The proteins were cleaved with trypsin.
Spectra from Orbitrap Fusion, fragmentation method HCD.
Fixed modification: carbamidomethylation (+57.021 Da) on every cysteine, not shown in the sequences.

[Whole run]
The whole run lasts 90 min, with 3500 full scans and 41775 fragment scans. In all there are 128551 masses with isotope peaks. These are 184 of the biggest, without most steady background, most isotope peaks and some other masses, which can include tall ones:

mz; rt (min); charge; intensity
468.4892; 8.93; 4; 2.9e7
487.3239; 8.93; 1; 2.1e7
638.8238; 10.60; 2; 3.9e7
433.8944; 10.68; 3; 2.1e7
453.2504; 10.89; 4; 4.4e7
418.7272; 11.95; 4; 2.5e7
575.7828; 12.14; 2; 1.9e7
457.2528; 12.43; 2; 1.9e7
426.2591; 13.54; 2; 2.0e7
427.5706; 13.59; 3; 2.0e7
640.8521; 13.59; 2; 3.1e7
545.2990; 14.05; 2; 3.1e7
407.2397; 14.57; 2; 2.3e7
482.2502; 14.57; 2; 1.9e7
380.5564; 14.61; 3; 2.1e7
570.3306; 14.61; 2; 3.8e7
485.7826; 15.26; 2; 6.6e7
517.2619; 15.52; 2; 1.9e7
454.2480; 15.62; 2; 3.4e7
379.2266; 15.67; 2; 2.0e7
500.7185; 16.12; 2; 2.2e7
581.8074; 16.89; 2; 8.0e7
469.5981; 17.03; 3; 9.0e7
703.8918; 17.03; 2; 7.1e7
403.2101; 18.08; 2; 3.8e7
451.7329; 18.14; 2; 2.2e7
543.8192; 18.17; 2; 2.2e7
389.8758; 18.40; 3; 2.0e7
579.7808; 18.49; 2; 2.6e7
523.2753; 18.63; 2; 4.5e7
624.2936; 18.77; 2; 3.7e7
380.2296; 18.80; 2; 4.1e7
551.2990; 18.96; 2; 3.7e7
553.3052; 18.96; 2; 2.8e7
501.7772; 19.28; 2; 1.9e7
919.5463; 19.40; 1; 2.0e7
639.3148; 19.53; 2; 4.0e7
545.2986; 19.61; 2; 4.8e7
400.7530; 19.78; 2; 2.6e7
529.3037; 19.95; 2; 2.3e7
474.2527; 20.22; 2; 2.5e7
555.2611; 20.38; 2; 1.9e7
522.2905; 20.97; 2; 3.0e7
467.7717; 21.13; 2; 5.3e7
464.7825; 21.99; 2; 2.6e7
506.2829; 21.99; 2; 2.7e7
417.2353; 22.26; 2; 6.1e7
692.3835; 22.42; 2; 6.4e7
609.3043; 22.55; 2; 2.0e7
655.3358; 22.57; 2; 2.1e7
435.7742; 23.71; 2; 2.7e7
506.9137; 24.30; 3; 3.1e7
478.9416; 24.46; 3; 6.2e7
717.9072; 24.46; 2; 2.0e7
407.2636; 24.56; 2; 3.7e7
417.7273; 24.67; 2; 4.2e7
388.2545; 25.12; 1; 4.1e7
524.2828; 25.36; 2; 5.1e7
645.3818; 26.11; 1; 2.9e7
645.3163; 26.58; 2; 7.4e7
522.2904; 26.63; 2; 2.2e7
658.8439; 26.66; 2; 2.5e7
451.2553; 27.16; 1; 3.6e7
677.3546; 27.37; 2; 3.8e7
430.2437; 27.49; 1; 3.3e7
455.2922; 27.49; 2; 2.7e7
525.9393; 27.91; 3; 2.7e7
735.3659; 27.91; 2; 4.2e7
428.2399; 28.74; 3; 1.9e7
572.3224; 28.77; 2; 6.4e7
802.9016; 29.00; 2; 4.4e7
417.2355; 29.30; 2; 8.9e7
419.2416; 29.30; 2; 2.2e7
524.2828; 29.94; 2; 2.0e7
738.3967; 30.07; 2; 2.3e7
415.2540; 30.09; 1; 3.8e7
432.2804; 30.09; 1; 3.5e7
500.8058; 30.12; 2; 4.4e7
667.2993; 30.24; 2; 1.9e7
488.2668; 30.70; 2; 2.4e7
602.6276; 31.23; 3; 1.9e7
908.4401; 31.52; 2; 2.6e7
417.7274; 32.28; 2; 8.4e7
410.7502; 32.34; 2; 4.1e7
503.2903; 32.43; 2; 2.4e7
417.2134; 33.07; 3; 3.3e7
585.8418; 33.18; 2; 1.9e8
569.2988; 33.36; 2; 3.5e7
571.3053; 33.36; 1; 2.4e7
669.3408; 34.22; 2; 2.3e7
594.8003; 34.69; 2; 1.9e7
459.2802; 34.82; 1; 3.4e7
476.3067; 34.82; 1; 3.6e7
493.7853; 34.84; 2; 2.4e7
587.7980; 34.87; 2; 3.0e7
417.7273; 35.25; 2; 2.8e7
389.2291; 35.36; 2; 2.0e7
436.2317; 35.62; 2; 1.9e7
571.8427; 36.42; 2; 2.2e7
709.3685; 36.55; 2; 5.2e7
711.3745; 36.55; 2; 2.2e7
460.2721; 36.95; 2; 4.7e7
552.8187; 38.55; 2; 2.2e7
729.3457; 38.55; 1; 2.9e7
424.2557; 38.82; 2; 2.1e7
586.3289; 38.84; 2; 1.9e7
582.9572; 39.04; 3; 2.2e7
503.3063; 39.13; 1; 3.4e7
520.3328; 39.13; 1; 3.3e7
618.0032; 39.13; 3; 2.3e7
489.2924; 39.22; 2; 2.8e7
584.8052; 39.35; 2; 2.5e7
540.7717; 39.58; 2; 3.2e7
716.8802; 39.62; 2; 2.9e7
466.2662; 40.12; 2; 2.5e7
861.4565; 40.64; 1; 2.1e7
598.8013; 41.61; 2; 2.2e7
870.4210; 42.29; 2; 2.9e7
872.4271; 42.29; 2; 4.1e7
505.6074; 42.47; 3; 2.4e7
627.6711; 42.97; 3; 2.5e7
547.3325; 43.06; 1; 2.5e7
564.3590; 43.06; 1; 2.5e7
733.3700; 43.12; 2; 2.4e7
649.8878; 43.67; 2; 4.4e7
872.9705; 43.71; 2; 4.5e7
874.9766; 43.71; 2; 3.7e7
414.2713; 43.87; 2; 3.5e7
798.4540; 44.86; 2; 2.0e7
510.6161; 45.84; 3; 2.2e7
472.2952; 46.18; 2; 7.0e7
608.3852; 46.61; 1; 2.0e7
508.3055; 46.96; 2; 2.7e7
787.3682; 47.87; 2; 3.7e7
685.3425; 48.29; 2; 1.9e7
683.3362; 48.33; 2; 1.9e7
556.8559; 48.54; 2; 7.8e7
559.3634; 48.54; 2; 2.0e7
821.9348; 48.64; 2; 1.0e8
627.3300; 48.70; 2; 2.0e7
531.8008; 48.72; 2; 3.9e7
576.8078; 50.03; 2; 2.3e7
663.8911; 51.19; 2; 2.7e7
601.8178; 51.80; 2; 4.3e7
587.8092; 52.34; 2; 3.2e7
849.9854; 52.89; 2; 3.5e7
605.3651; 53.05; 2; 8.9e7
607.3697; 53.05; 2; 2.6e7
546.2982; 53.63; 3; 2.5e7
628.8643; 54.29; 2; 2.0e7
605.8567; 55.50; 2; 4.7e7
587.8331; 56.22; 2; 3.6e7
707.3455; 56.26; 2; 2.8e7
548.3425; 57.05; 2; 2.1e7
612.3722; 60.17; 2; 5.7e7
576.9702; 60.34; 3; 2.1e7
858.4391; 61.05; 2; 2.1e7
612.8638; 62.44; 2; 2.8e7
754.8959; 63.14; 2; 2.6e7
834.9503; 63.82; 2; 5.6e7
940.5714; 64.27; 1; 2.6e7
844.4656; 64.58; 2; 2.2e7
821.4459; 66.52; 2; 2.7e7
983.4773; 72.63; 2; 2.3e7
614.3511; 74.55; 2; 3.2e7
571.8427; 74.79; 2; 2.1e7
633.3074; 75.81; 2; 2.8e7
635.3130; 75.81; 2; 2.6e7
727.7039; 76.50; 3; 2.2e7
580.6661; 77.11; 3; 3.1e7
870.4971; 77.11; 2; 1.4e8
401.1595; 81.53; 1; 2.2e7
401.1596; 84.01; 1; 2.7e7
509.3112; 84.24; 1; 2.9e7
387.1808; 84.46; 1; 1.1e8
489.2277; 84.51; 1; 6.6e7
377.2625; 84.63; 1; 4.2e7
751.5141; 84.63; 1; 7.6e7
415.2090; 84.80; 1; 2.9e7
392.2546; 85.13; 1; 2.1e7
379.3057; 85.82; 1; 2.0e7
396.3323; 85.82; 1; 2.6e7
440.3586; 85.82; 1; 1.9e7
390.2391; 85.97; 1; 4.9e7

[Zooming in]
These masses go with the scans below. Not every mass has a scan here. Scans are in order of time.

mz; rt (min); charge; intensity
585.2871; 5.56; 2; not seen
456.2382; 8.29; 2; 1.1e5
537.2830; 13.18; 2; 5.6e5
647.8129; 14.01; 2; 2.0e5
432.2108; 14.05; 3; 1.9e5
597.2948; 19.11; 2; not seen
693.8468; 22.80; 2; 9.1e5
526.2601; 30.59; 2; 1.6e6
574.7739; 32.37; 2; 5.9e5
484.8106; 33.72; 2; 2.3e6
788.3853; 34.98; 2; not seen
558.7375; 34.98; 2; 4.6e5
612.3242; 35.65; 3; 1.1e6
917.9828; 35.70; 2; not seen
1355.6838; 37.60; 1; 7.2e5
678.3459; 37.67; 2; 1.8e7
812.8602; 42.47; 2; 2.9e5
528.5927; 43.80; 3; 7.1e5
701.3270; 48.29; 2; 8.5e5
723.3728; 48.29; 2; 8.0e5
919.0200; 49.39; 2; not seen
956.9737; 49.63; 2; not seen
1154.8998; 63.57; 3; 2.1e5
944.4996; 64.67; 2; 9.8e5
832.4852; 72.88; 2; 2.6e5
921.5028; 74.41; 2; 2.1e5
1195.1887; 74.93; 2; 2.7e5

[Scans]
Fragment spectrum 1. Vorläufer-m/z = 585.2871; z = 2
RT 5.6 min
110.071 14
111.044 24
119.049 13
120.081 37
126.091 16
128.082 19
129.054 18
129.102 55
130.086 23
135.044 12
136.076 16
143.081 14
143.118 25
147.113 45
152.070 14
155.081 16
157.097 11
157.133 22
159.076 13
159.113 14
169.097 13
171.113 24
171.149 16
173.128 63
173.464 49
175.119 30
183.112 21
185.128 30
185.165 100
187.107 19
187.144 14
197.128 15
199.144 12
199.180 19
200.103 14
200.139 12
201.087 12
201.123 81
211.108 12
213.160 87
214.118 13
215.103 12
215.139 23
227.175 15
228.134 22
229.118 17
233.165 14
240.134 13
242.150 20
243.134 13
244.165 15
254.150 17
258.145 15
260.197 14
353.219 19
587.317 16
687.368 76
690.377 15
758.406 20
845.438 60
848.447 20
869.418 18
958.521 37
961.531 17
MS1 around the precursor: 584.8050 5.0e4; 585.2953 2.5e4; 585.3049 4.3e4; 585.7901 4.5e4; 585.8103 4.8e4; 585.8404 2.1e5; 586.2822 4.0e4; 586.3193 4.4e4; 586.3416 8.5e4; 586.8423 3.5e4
Peptide: unknown

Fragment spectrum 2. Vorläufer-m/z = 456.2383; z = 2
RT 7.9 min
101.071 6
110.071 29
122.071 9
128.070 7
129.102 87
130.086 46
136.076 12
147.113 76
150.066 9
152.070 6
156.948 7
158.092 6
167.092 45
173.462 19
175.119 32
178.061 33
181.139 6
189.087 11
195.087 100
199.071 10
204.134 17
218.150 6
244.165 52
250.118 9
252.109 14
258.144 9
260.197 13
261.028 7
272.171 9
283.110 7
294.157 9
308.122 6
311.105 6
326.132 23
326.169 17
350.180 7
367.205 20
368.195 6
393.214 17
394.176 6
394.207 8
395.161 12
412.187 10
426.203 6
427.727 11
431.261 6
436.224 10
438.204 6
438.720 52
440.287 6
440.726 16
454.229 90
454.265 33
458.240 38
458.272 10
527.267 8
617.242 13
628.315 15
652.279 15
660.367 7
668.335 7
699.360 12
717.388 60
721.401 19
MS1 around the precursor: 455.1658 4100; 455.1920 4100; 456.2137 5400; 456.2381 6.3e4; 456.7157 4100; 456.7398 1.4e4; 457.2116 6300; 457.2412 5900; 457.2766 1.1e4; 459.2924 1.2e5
Peptide: GHGTQGNIK (0.99)
Marked peaks:
- 101.071: imm. Q
- 110.071: imm. H
- 129.102: y(1)-H2O
- 130.086: y(1)-NH3
- 147.113: y(1)
- 167.092: a(2)
- 195.087: b(2)
- 252.109: b(3)
- 260.197: y(2)
- 427.727: y(8)^2
- 431.261: y(4)
- 652.279: b(7)
- 660.367: y(6)
- 717.388: y(7)

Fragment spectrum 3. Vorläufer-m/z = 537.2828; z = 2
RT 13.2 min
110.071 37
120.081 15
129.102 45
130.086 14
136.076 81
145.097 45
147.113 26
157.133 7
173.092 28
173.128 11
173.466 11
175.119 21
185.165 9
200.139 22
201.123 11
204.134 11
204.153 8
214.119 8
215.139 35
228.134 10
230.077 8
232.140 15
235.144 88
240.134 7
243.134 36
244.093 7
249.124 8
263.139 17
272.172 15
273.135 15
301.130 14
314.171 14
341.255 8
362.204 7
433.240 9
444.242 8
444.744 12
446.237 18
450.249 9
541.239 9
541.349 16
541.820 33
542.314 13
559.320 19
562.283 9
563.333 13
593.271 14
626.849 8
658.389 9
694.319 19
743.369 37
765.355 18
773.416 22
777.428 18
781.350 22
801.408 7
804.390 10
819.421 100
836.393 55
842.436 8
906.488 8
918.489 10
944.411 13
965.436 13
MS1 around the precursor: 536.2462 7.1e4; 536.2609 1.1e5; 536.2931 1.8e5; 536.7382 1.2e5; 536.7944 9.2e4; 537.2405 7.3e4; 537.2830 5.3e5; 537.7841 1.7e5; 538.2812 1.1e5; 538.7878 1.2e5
Peptide: TAQDVINNAK (0.99)
Marked peaks:
- 129.102: y(1)-H2O
- 130.086: y(1)-NH3
- 145.097: a(2)
- 147.113: y(1)
- 173.092: b(2)
- 200.139: y(2)-H2O
- 201.123: y(2)-NH3
- 446.237: y(4)
- 559.320: y(5)
- 658.389: y(6)
- 773.416: y(7)

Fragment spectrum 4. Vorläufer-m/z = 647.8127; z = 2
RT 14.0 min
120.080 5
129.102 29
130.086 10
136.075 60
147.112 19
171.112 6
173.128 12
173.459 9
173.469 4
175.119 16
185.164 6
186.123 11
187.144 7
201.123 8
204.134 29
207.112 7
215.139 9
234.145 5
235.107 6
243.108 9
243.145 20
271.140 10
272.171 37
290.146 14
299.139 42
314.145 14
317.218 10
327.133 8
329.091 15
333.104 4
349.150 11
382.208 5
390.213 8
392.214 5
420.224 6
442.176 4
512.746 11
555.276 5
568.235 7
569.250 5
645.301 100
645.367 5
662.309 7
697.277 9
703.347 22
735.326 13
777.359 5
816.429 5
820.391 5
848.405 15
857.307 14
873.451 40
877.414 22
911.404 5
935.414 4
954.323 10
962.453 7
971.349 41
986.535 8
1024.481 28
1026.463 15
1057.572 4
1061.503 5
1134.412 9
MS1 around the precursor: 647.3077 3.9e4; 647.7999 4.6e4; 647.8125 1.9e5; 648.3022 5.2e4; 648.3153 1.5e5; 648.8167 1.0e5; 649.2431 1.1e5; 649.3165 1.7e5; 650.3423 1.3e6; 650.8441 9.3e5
Peptide: GGGVFGGAHYSASK (0.99)
Marked peaks:
- 120.080: imm. F
- 129.102: y(1)-H2O
- 130.086: y(1)-NH3
- 136.075: imm. Y
- 147.112: y(1)
- 234.145: y(2)
- 243.145: a(4)
- 271.140: b(4)
- 392.214: y(4)
- 512.746: y(10)^2
- 555.276: y(5)
- 820.391: y(8)
- 877.414: y(9)
- 1024.481: y(10)

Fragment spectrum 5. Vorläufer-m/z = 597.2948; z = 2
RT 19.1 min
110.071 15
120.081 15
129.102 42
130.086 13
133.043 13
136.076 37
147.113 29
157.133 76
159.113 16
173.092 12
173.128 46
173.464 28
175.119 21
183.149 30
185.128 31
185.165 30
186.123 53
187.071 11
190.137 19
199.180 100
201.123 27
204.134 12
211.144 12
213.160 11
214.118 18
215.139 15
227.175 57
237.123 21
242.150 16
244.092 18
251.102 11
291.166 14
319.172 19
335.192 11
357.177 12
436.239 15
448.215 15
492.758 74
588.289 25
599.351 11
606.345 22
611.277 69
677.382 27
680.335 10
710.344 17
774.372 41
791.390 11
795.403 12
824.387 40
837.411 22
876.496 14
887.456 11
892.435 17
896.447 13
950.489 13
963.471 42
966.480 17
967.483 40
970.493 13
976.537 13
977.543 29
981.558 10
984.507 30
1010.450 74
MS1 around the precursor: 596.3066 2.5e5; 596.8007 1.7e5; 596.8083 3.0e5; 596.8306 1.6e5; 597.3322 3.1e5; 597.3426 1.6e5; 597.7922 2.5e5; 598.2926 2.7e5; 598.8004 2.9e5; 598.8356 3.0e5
Peptide: QDLCAGITSTK (0.90)
Marked peaks:
- 129.102: y(1)-H2O
- 130.086: y(1)-NH3
- 133.043: imm. C(cam)
- 147.113: y(1)
- 244.092: b(2)
- 335.192: y(3)
- 357.177: b(3)
- 436.239: y(4)
- 588.289: precursor-H2O^2
- 606.345: y(6)
- 677.382: y(7)
- 837.411: y(8)
- 950.489: y(9)

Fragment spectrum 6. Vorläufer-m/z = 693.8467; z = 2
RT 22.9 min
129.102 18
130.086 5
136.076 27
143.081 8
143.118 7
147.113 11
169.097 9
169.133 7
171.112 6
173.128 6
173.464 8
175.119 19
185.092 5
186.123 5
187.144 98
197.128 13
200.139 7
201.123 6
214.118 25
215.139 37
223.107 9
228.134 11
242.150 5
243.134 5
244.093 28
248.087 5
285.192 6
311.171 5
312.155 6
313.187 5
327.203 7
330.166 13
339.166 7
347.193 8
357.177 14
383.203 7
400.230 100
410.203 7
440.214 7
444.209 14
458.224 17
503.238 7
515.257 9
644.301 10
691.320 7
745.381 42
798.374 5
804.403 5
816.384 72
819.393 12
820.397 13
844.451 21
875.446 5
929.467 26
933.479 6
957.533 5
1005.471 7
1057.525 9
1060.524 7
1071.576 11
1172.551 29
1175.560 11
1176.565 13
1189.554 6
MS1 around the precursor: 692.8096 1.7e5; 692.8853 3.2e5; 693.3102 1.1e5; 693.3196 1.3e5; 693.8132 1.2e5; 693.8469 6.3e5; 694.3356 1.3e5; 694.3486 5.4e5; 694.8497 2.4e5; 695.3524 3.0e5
Peptide: TIDQIATEDPQR (0.99)
Marked peaks:
- 175.119: y(1)
- 187.144: a(2)
- 197.128: b(2)-H2O
- 215.139: b(2)
- 242.150: internal QI
- 244.093: internal DQ
- 312.155: b(3)-H2O
- 330.166: b(3)
- 357.177: internal IDQ
- 383.203: y(3)-NH3
- 400.230: y(3)
- 440.214: b(4)-H2O
- 458.224: b(4)
- 515.257: y(4)
- 644.301: y(5)
- 798.374: y(7)-H2O
- 816.384: y(7)
- 929.467: y(8)
- 1057.525: y(9)
- 1172.551: y(10)
Looks chimeric with: AAAVNIVPNSTGAAK (2+), giving b(2) 143.081, y(1) 147.113, b(3) 214.118, b(4) 313.187, y(8) 745.381, y(9) 844.451, y(10) 957.533, y(11) 1071.576

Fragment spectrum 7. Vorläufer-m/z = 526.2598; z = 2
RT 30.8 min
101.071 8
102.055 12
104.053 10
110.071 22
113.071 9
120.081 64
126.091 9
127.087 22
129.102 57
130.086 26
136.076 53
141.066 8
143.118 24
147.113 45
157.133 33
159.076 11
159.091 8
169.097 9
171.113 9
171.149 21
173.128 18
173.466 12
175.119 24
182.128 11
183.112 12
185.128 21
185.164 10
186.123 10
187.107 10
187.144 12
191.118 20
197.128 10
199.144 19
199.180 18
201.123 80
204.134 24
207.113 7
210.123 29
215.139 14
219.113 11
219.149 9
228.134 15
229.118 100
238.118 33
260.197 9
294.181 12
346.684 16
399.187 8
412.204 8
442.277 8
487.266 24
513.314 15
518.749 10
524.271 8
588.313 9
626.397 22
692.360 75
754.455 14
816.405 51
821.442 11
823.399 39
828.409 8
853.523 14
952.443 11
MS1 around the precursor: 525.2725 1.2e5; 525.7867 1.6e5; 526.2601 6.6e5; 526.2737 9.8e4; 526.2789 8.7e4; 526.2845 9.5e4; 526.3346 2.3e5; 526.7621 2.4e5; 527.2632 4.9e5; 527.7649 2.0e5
Peptide: VEMPATEFK (0.99)
Marked peaks:
- 102.055: imm. E
- 104.053: imm. M
- 120.081: imm. F
- 129.102: y(1)-H2O
- 130.086: y(1)-NH3
- 147.113: y(1)
- 201.123: a(2)
- 229.118: b(2)
- 294.181: y(2)
- 346.684: y(6)^2
- 399.187: internal PATE
- 412.204: y(7)^2
- 524.271: y(4)
- 692.360: y(6)
- 823.399: y(7)
- 952.443: y(8)

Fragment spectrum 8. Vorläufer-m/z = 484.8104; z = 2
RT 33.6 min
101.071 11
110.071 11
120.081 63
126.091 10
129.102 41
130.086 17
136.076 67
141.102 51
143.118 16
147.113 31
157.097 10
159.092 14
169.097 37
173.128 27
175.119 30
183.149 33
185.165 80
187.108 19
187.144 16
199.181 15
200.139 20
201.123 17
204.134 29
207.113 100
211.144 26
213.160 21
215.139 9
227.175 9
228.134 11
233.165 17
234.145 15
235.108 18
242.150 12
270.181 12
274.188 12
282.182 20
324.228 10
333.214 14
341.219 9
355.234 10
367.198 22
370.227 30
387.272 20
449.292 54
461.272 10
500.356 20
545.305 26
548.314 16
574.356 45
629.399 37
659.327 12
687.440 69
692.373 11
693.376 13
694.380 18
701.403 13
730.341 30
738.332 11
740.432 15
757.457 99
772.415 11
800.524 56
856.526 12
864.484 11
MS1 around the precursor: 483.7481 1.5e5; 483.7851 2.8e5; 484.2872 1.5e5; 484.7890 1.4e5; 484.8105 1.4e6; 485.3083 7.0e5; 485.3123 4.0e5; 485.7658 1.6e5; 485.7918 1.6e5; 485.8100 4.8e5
Peptide: IPAIISLNK (0.80); else another sequence or form (0.20)
Marked peaks:
- 129.102: y(1)-H2O
- 130.086: y(1)-NH3
- 147.113: y(1)
- 183.149: a(2)
- 211.144: b(2)
- 282.182: b(3)
- 461.272: y(4)
- 574.356: y(5)
- 687.440: y(6)

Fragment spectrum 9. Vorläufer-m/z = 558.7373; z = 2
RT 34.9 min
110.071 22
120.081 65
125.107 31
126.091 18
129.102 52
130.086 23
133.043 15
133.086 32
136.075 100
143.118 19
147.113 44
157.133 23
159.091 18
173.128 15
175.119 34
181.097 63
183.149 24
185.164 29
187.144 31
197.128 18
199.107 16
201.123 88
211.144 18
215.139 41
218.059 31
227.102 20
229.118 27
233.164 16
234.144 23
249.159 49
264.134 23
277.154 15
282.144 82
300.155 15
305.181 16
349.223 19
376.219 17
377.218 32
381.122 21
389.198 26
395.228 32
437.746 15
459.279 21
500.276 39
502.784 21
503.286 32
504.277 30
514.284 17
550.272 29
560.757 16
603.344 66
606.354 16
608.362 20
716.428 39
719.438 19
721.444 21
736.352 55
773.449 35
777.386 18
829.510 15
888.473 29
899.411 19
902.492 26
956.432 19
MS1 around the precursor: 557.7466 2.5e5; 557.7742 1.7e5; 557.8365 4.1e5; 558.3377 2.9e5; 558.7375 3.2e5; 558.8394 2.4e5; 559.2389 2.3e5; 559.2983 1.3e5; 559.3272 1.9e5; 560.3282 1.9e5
Peptide: CGYWNNFR (0.80); else another sequence or form (0.20)
Marked peaks:
- 120.081: imm. F
- 133.043: a(1)
- 136.075: imm. Y
- 159.091: imm. W
- 175.119: y(1)
- 218.059: b(2)
- 381.122: b(3)
- 550.272: y(4)
- 736.352: y(5)
- 899.411: y(6)
- 956.432: y(7)

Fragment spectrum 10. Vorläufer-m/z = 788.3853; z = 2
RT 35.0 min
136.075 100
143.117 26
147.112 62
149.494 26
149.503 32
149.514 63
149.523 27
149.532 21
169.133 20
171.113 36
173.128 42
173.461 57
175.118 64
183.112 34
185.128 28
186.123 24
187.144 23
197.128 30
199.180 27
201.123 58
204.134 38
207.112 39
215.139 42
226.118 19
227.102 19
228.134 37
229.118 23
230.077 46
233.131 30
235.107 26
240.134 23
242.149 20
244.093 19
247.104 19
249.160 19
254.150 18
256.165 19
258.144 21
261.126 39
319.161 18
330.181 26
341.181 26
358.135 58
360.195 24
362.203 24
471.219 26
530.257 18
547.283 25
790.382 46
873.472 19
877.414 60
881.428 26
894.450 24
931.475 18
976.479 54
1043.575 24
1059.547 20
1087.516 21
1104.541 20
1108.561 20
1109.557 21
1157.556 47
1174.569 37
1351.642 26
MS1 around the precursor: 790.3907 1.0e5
Peptide: DNQLQVSGWNATNK at M+1 (0.99)
Marked peaks:
- 147.112: y(1)
- 230.077: b(2)
- 358.135: b(3)
- 362.203: y(3)
- 471.219: b(4)
- 530.257: y(5)-NH3
- 547.283: y(5)
- 790.382: y(7)
- 877.414: y(8)
- 976.479: y(9)
- 1087.516: y(10)-NH3
- 1104.541: y(10)

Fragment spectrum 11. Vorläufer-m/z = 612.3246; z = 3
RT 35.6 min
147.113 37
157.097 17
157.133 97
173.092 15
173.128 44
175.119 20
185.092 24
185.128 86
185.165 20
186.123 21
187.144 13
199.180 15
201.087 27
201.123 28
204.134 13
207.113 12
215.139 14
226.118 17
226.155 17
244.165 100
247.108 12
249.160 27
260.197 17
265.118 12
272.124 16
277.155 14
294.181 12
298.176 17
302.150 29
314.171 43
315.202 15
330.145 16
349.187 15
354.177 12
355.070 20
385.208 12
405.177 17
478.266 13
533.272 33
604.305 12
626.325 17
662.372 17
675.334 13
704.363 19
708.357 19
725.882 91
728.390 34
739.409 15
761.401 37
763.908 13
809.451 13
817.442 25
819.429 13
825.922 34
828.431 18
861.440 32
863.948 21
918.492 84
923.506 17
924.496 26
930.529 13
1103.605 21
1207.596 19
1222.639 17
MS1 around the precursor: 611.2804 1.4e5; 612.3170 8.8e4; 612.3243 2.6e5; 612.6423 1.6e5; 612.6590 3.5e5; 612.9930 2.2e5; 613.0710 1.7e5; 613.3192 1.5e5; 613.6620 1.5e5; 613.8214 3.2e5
Peptide: LAEAPSYGKPITEYAPK (0.99)
Marked peaks:
- 147.113: y(1)
- 157.097: internal PS-CO
- 157.133: a(2)
- 173.092: internal AE-CO
- 185.092: internal PS
- 185.128: b(2)
- 186.123: internal GK
- 187.144: internal IT-CO
- 201.087: internal AE
- 215.139: internal IT
- 226.155: y(2)-H2O
- 244.165: y(2)
- 272.124: internal AEA
- 298.176: y(3)-NH3
- 314.171: b(3)
- 315.202: y(3)
- 349.187: internal YGK
- 385.208: b(4)
- 405.177: internal PSYG
- 478.266: y(4)
- 533.272: internal PSYGK
- 675.334: internal PITEYA
- 708.357: y(6)
- 725.882: y(13)^2
- 761.401: y(14)^2
- 825.922: y(15)^2
- 861.440: y(16)^2
- 918.492: y(8)
- 1103.605: y(10)

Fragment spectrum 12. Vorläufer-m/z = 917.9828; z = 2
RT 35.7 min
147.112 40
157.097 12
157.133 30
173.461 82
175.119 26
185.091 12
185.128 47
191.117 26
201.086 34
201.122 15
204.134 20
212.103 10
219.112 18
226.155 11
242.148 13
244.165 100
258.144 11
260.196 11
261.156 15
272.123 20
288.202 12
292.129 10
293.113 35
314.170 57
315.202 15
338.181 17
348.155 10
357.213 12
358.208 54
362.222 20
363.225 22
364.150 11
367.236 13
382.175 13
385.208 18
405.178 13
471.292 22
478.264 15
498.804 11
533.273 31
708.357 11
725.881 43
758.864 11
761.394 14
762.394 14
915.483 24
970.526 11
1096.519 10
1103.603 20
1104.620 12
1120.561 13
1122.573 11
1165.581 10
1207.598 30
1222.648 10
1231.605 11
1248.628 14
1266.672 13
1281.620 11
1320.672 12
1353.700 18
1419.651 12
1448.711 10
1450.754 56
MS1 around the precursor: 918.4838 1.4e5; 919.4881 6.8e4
The same neutral mass as scan 11, at another charge and at about the same time. Recurring here: that scan's y(1), y(2), y(3), y(4), y(6), y(10), y(13)^2 and y(14)^2.
Peptide: LAEAPSYGKPITEYAPK (0.99)
Marked peaks:
- 147.112: y(1)
- 157.133: a(2)
- 185.128: b(2)
- 226.155: y(2)-H2O
- 244.165: y(2)
- 272.123: internal AEA
- 314.170: b(3)
- 315.202: y(3)
- 348.155: internal PSY
- 357.213: a(4)
- 364.150: internal EYA
- 385.208: b(4)
- 405.178: internal PSYG
- 478.264: y(4)
- 533.273: internal PSYGK
- 708.357: y(6)
- 725.881: y(13)^2
- 761.394: y(14)^2
- 1103.603: y(10)
- 1266.672: y(11)
- 1353.700: y(12)
- 1450.754: y(13)

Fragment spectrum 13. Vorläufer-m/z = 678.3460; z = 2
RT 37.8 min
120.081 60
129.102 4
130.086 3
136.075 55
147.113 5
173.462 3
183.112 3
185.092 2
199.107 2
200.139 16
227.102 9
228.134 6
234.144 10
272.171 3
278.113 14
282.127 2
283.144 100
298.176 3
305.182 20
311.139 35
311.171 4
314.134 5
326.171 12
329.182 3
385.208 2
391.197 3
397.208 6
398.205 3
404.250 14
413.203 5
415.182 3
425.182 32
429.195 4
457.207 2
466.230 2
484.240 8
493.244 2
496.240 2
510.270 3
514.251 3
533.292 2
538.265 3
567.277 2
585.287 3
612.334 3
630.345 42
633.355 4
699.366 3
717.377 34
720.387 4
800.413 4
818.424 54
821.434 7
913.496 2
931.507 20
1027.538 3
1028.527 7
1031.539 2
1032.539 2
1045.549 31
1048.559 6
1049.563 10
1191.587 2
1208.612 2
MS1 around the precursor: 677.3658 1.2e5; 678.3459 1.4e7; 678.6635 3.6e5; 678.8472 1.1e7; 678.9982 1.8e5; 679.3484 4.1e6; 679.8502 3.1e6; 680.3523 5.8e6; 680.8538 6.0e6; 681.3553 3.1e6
Peptide: FYNLTSPEVASK (0.99)
Marked peaks:
- 120.081: imm. F
- 129.102: y(1)-H2O
- 130.086: y(1)-NH3
- 136.075: imm. Y
- 147.113: y(1)
- 185.092: internal SP
- 199.107: internal PE-CO
- 200.139: internal NL-CO
- 227.102: internal PE
- 228.134: internal NL
- 234.144: y(2)
- 278.113: internal YN
- 283.144: a(2)
- 305.182: y(3)
- 311.139: b(2)
- 311.171: internal NLT-H2O
- 314.134: internal SPE
- 326.171: internal PEV
- 329.182: internal NLT
- 391.197: internal YNL
- 397.208: internal PEVA
- 404.250: y(4)
- 413.203: internal SPEV
- 415.182: internal TSPE
- 425.182: b(3)
- 484.240: internal PEVAS
- 510.270: a(4)
- 533.292: y(5)
- 538.265: b(4)
- 612.334: y(6)-H2O
- 630.345: y(6)
- 699.366: y(7)-H2O
- 717.377: y(7)
- 800.413: y(8)-H2O
- 818.424: y(8)
- 913.496: y(9)-H2O
- 931.507: y(9)
- 1027.538: y(10)-H2O
- 1028.527: y(10)-NH3
- 1045.549: y(10)
- 1208.612: y(11)

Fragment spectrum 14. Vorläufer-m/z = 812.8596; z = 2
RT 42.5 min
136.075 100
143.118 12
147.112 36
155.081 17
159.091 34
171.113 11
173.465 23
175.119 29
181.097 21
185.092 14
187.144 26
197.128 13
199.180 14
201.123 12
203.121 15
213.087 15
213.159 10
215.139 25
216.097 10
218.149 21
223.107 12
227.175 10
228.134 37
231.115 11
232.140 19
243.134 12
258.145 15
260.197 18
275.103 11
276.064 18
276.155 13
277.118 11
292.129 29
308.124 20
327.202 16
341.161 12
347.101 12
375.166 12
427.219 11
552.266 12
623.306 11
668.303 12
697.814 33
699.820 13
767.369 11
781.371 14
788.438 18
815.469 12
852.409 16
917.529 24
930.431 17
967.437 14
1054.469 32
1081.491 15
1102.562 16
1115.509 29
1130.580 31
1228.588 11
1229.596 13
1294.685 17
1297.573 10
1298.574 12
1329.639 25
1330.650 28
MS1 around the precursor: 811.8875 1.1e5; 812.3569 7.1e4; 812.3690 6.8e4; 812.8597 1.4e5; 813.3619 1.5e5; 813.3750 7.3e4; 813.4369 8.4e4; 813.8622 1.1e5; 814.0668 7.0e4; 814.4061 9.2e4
Peptide: ETPGWSDAGTAFEEK (0.99)
Marked peaks:
- 147.112: y(1)
- 159.091: imm. W
- 213.087: b(2)-H2O
- 258.145: y(2)-H2O
- 276.155: y(2)
- 341.161: internal PGW
- 552.266: y(4)
- 623.306: y(5)
- 697.814: y(13)^2
- 781.371: y(7)
- 852.409: y(8)
- 967.437: y(9)
- 1054.469: y(10)
- 1297.573: y(12)
- 1298.574: y(12) M+1

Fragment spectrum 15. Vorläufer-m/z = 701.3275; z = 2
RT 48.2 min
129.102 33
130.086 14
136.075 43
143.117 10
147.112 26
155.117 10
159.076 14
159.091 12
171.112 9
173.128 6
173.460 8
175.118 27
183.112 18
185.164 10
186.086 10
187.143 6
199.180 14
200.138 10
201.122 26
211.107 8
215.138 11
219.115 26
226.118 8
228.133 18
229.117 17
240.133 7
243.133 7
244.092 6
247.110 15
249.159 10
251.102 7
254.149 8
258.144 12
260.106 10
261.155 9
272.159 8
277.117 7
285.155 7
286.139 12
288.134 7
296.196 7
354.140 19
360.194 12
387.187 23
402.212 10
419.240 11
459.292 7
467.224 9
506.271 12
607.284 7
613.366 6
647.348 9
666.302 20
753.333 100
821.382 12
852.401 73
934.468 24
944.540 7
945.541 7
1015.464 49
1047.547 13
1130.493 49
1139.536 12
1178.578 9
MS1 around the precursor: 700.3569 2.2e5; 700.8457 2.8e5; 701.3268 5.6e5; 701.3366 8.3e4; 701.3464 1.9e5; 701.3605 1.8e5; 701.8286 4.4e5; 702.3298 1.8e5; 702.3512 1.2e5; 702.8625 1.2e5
Peptide: TGLDYVSCSPFR (0.99)
Marked peaks:
- 136.075: imm. Y
- 143.117: internal GL-CO
- 159.076: b(2)
- 171.112: internal GL
- 175.118: y(1)
- 201.122: internal LD-CO
- 229.117: internal LD
- 254.149: b(3)-H2O
- 272.159: b(3)
- 286.139: internal GLD
- 387.187: b(4)
- 402.212: y(3)-NH3
- 419.240: y(3)
- 506.271: y(4)
- 666.302: y(5)
- 753.333: y(6)
- 852.401: y(7)
- 1015.464: y(8)
- 1130.493: y(9)

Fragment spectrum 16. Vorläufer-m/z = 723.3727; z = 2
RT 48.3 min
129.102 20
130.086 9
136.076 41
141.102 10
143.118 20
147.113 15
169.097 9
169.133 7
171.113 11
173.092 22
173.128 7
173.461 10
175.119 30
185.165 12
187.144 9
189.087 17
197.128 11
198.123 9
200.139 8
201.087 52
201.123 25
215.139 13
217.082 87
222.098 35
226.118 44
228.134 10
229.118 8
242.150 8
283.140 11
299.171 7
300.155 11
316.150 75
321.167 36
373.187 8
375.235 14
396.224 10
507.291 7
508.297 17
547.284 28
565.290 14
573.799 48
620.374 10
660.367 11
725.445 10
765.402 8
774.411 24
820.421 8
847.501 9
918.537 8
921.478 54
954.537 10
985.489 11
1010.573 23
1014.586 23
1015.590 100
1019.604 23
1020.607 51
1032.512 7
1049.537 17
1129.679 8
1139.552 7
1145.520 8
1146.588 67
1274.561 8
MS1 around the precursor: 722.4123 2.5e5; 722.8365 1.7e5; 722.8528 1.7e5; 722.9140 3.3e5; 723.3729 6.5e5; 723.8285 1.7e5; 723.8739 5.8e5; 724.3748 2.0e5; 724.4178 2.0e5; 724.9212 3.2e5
Peptide: AEVPQFNIGDTVR (0.99)
Marked peaks:
- 173.092: a(2)
- 175.119: y(1)
- 201.087: b(2)
- 300.155: b(3)
- 316.150: internal DTV
- 373.187: internal PQF
- 375.235: y(3)
- 547.284: y(5)
- 565.290: y(10)-NH3^2
- 573.799: y(10)^2
- 660.367: y(6)
- 774.411: y(7)
- 921.478: y(8)
- 1032.512: y(9)-NH3
- 1049.537: y(9)
- 1146.588: y(10)

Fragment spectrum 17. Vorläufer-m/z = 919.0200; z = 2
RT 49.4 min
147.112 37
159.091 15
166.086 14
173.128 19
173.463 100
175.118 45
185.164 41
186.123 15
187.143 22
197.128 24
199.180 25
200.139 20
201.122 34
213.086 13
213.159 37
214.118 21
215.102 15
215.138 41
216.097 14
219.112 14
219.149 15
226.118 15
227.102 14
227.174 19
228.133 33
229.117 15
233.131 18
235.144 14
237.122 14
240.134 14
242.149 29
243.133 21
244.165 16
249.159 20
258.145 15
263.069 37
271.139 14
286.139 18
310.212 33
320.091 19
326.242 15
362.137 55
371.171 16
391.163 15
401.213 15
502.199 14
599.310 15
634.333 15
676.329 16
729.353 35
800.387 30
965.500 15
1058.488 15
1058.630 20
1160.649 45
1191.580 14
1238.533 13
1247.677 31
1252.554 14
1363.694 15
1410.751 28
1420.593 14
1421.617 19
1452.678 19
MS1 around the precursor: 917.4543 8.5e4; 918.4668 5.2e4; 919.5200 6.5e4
Peptide: LTIVYSPLHGTGNIPVR (0.90)
Marked peaks:
- 175.118: y(1)
- 187.143: a(2)
- 197.128: b(2)-H2O
- 215.138: b(2)
- 310.212: b(3)-H2O
- 1160.649: y(11)
- 1247.677: y(12)
- 1410.751: y(13)

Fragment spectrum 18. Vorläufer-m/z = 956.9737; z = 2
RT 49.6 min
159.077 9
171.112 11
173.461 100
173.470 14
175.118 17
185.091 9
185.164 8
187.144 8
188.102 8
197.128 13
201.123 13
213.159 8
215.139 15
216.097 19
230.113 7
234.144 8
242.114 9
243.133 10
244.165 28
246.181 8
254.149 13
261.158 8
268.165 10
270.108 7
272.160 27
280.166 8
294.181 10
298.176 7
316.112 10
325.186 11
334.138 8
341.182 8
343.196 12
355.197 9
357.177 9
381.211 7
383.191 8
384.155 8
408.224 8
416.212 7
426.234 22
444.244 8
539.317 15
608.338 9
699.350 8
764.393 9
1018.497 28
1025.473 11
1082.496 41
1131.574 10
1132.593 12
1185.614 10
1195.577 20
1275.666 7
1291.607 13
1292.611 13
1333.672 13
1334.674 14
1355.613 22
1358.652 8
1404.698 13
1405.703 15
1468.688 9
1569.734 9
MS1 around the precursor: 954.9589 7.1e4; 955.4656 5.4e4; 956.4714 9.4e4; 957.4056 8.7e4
Peptide: no peptide assigned

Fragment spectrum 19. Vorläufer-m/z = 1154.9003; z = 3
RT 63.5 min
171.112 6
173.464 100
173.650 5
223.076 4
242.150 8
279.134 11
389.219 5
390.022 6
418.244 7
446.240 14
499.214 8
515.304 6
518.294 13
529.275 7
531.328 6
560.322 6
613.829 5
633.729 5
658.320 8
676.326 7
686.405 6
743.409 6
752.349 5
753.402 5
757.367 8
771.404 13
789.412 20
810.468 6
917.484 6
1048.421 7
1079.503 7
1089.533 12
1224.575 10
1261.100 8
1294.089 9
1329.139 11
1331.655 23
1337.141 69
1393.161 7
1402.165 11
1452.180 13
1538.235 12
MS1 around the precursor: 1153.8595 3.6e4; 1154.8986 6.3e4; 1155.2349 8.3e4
Peptide: IGAFGLTEPGAGTDASGQQTTAVLEGDHYVLNGSK at M+1 (0.90)
Marked peaks:
- 171.112: b(2)
- 242.150: b(3)
- 389.219: b(4)
- 418.244: a(5)
- 446.240: b(5)
- 499.214: internal PGAGTD
- 518.294: y(5)
- 771.404: b(8)-H2O
- 789.412: b(8)
- 917.484: y(8)
- 1089.533: y(10)
- 1224.575: y(24)^2
- 1331.655: y(12)
- 1337.141: y(27)^2
- 1393.161: y(28)-NH3^2
- 1452.180: y(29)^2

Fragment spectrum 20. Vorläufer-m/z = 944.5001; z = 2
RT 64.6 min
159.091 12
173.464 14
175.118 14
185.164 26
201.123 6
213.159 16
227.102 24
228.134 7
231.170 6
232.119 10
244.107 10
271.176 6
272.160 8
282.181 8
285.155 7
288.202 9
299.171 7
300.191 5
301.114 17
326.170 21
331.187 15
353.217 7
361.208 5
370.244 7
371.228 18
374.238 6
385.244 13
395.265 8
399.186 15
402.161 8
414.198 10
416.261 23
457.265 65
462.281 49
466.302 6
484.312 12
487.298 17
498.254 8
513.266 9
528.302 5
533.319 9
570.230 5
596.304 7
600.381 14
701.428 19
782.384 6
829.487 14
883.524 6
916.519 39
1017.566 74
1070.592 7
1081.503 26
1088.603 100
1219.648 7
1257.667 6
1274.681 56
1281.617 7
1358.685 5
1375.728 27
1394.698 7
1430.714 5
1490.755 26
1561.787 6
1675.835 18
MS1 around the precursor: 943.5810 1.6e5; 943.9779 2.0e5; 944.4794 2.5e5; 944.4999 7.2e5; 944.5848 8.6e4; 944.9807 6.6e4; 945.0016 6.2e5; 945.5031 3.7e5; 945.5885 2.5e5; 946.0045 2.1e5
Peptide: VLGGADTWATSQTIAGAIR (0.65); else VLGGADTWATSQTLAGAIR (0.35)
Marked peaks for the first candidate:
- 159.091: imm. W
- 175.118: y(1)
- 185.164: a(2)
- 213.159: b(2)
- 228.134: internal LGG
- 271.176: y(2)-NH3
- 288.202: y(2)
- 299.171: internal LGGA
- 301.114: internal GGAD
- 416.261: y(4)
- 487.298: y(5)
- 513.266: b(6)
- 596.304: b(7)-H2O
- 600.381: y(6)
- 701.428: y(7)
- 782.384: b(8)-H2O
- 829.487: y(8)
- 916.519: y(9)
- 1017.566: y(10)
- 1070.592: y(11)-H2O
- 1088.603: y(11)
- 1274.681: y(12)
- 1375.728: y(13)
- 1490.755: y(14)
- 1561.787: y(15)
- 1675.835: y(17)

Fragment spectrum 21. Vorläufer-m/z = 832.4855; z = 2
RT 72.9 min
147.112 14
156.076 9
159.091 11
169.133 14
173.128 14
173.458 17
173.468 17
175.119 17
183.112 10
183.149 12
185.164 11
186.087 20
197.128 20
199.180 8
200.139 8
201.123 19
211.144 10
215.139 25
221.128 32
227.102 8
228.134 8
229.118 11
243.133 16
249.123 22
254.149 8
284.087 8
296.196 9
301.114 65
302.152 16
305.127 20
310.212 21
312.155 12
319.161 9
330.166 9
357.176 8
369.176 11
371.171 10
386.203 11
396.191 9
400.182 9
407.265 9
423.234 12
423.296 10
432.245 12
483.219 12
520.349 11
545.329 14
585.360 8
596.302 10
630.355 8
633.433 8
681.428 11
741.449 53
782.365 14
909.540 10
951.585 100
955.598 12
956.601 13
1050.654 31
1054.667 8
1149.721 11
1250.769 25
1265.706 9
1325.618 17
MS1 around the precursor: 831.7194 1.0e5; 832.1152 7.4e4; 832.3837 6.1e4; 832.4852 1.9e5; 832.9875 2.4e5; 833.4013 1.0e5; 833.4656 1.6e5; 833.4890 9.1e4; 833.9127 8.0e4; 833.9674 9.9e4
Peptide: ANDITVVPIPVIIGDK (0.99)
Marked peaks:
- 147.112: y(1)
- 186.087: b(2)
- 284.087: b(3)-NH3
- 296.196: internal VVP
- 301.114: b(3)
- 310.212: internal VPI
- 312.155: internal DIT-H2O
- 319.161: y(3)
- 330.166: internal DIT
- 396.191: b(4)-H2O
- 407.265: internal VPIP
- 423.296: internal IPVI
- 432.245: y(4)
- 520.349: internal PIPVI
- 545.329: y(5)
- 596.302: b(6)-H2O
- 633.433: internal PIPVII
- 741.449: y(7)
- 951.585: y(9)
- 1050.654: y(10)
- 1149.721: y(11)
- 1250.769: y(12)

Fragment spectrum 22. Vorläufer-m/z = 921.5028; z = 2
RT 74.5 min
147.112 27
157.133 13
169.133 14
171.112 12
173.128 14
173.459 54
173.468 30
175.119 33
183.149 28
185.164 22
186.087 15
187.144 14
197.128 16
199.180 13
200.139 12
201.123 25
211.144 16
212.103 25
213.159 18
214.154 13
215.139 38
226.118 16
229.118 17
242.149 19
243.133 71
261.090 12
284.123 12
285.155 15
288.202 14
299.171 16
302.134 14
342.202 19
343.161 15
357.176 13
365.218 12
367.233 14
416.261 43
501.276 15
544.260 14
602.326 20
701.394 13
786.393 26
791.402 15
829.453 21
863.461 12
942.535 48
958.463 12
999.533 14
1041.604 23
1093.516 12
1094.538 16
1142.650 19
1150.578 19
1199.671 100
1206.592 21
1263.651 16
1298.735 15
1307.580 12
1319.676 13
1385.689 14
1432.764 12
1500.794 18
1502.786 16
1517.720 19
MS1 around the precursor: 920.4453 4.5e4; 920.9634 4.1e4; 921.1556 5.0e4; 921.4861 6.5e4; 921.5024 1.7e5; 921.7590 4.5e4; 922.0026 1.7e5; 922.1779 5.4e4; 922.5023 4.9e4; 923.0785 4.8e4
Peptide: LEVSDVGTVIQVADGIAR (0.99)
Marked peaks:
- 175.119: y(1)
- 215.139: a(2)
- 242.149: internal GIA
- 243.133: b(2)
- 284.123: internal VSD-H2O
- 299.171: internal QVA
- 302.134: internal VSD
- 342.202: b(3)
- 343.161: internal VADG
- 357.176: internal ADGI
- 416.261: y(4)
- 544.260: b(5)
- 602.326: y(6)
- 701.394: y(7)
- 829.453: y(8)
- 942.535: y(9)
- 1041.604: y(10)
- 1142.650: y(11)
- 1199.671: y(12)
- 1298.735: y(13)
- 1500.794: y(15)

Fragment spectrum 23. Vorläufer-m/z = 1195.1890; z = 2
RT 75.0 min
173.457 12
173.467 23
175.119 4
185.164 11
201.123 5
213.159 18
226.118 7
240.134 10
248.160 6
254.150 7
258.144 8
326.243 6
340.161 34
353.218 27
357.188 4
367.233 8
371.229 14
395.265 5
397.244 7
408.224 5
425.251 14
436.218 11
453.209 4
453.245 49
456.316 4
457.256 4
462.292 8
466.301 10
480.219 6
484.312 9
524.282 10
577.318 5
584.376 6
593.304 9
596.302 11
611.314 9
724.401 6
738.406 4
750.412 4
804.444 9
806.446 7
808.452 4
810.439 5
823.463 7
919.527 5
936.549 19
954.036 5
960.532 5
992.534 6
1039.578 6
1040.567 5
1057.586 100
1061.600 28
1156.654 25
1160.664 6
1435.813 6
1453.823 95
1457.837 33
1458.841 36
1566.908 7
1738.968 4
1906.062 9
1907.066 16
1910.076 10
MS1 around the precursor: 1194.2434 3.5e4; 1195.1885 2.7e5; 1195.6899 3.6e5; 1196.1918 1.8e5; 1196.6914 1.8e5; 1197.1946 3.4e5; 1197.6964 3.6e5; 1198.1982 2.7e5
Peptide: VLISAPAGNIPTVVPGVNLDTLTK (0.99)
Marked peaks:
- 185.164: a(2)
- 201.123: internal IS
- 213.159: b(2)
- 226.118: internal PAG
- 240.134: internal APA
- 248.160: y(2)
- 254.150: internal VPG
- 326.243: b(3)
- 340.161: internal PAGN
- 353.218: internal VVPG
- 395.265: b(4)-H2O
- 397.244: internal PTVV
- 453.245: internal PAGNI
- 456.316: a(5)
- 462.292: y(4)
- 466.301: b(5)-H2O
- 484.312: b(5)
- 577.318: y(5)
- 596.302: internal PGVNLD
- 804.444: y(7)
- 806.446: b(9)-NH3
- 823.463: b(9)
- 919.527: b(10)-NH3
- 936.549: b(10)
- 960.532: y(9)
- 1039.578: y(10)-H2O
- 1040.567: y(10)-NH3
- 1057.586: y(10)
- 1156.654: y(11)
- 1435.813: y(14)-H2O
- 1453.823: y(14)
- 1566.908: y(15)
- 1906.062: y(19)
- 1907.066: y(19) M+1
- 1910.076: b(20)-H2O

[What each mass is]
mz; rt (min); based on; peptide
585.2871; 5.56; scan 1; unknown
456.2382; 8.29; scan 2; GHGTQGNIK
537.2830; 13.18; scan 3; TAQDVINNAK
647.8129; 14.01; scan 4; GGGVFGGAHYSASK
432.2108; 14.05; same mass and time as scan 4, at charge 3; GGGVFGGAHYSASK
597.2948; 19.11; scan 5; QDLCAGITSTK
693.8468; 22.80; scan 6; TIDQIATEDPQR
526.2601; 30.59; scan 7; VEMPATEFK
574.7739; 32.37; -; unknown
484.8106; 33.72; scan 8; IPAIISLNK (uncertain)
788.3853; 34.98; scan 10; DNQLQVSGWNATNK at M+1
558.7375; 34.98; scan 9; CGYWNNFR (uncertain)
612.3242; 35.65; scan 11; LAEAPSYGKPITEYAPK
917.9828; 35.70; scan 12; LAEAPSYGKPITEYAPK
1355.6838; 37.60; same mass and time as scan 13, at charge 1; FYNLTSPEVASK
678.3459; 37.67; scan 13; FYNLTSPEVASK
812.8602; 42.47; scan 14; ETPGWSDAGTAFEEK
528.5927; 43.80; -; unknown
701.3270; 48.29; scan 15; TGLDYVSCSPFR
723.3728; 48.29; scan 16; AEVPQFNIGDTVR
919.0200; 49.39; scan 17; LTIVYSPLHGTGNIPVR
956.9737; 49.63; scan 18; unknown
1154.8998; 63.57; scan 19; IGAFGLTEPGAGTDASGQQTTAVLEGDHYVLNGSK at M+1
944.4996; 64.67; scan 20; VLGGADTWATSQTIAGAIR (I or L uncertain)
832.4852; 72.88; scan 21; ANDITVVPIPVIIGDK
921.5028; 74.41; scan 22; LEVSDVGTVIQVADGIAR
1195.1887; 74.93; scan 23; VLISAPAGNIPTVVPGVNLDTLTK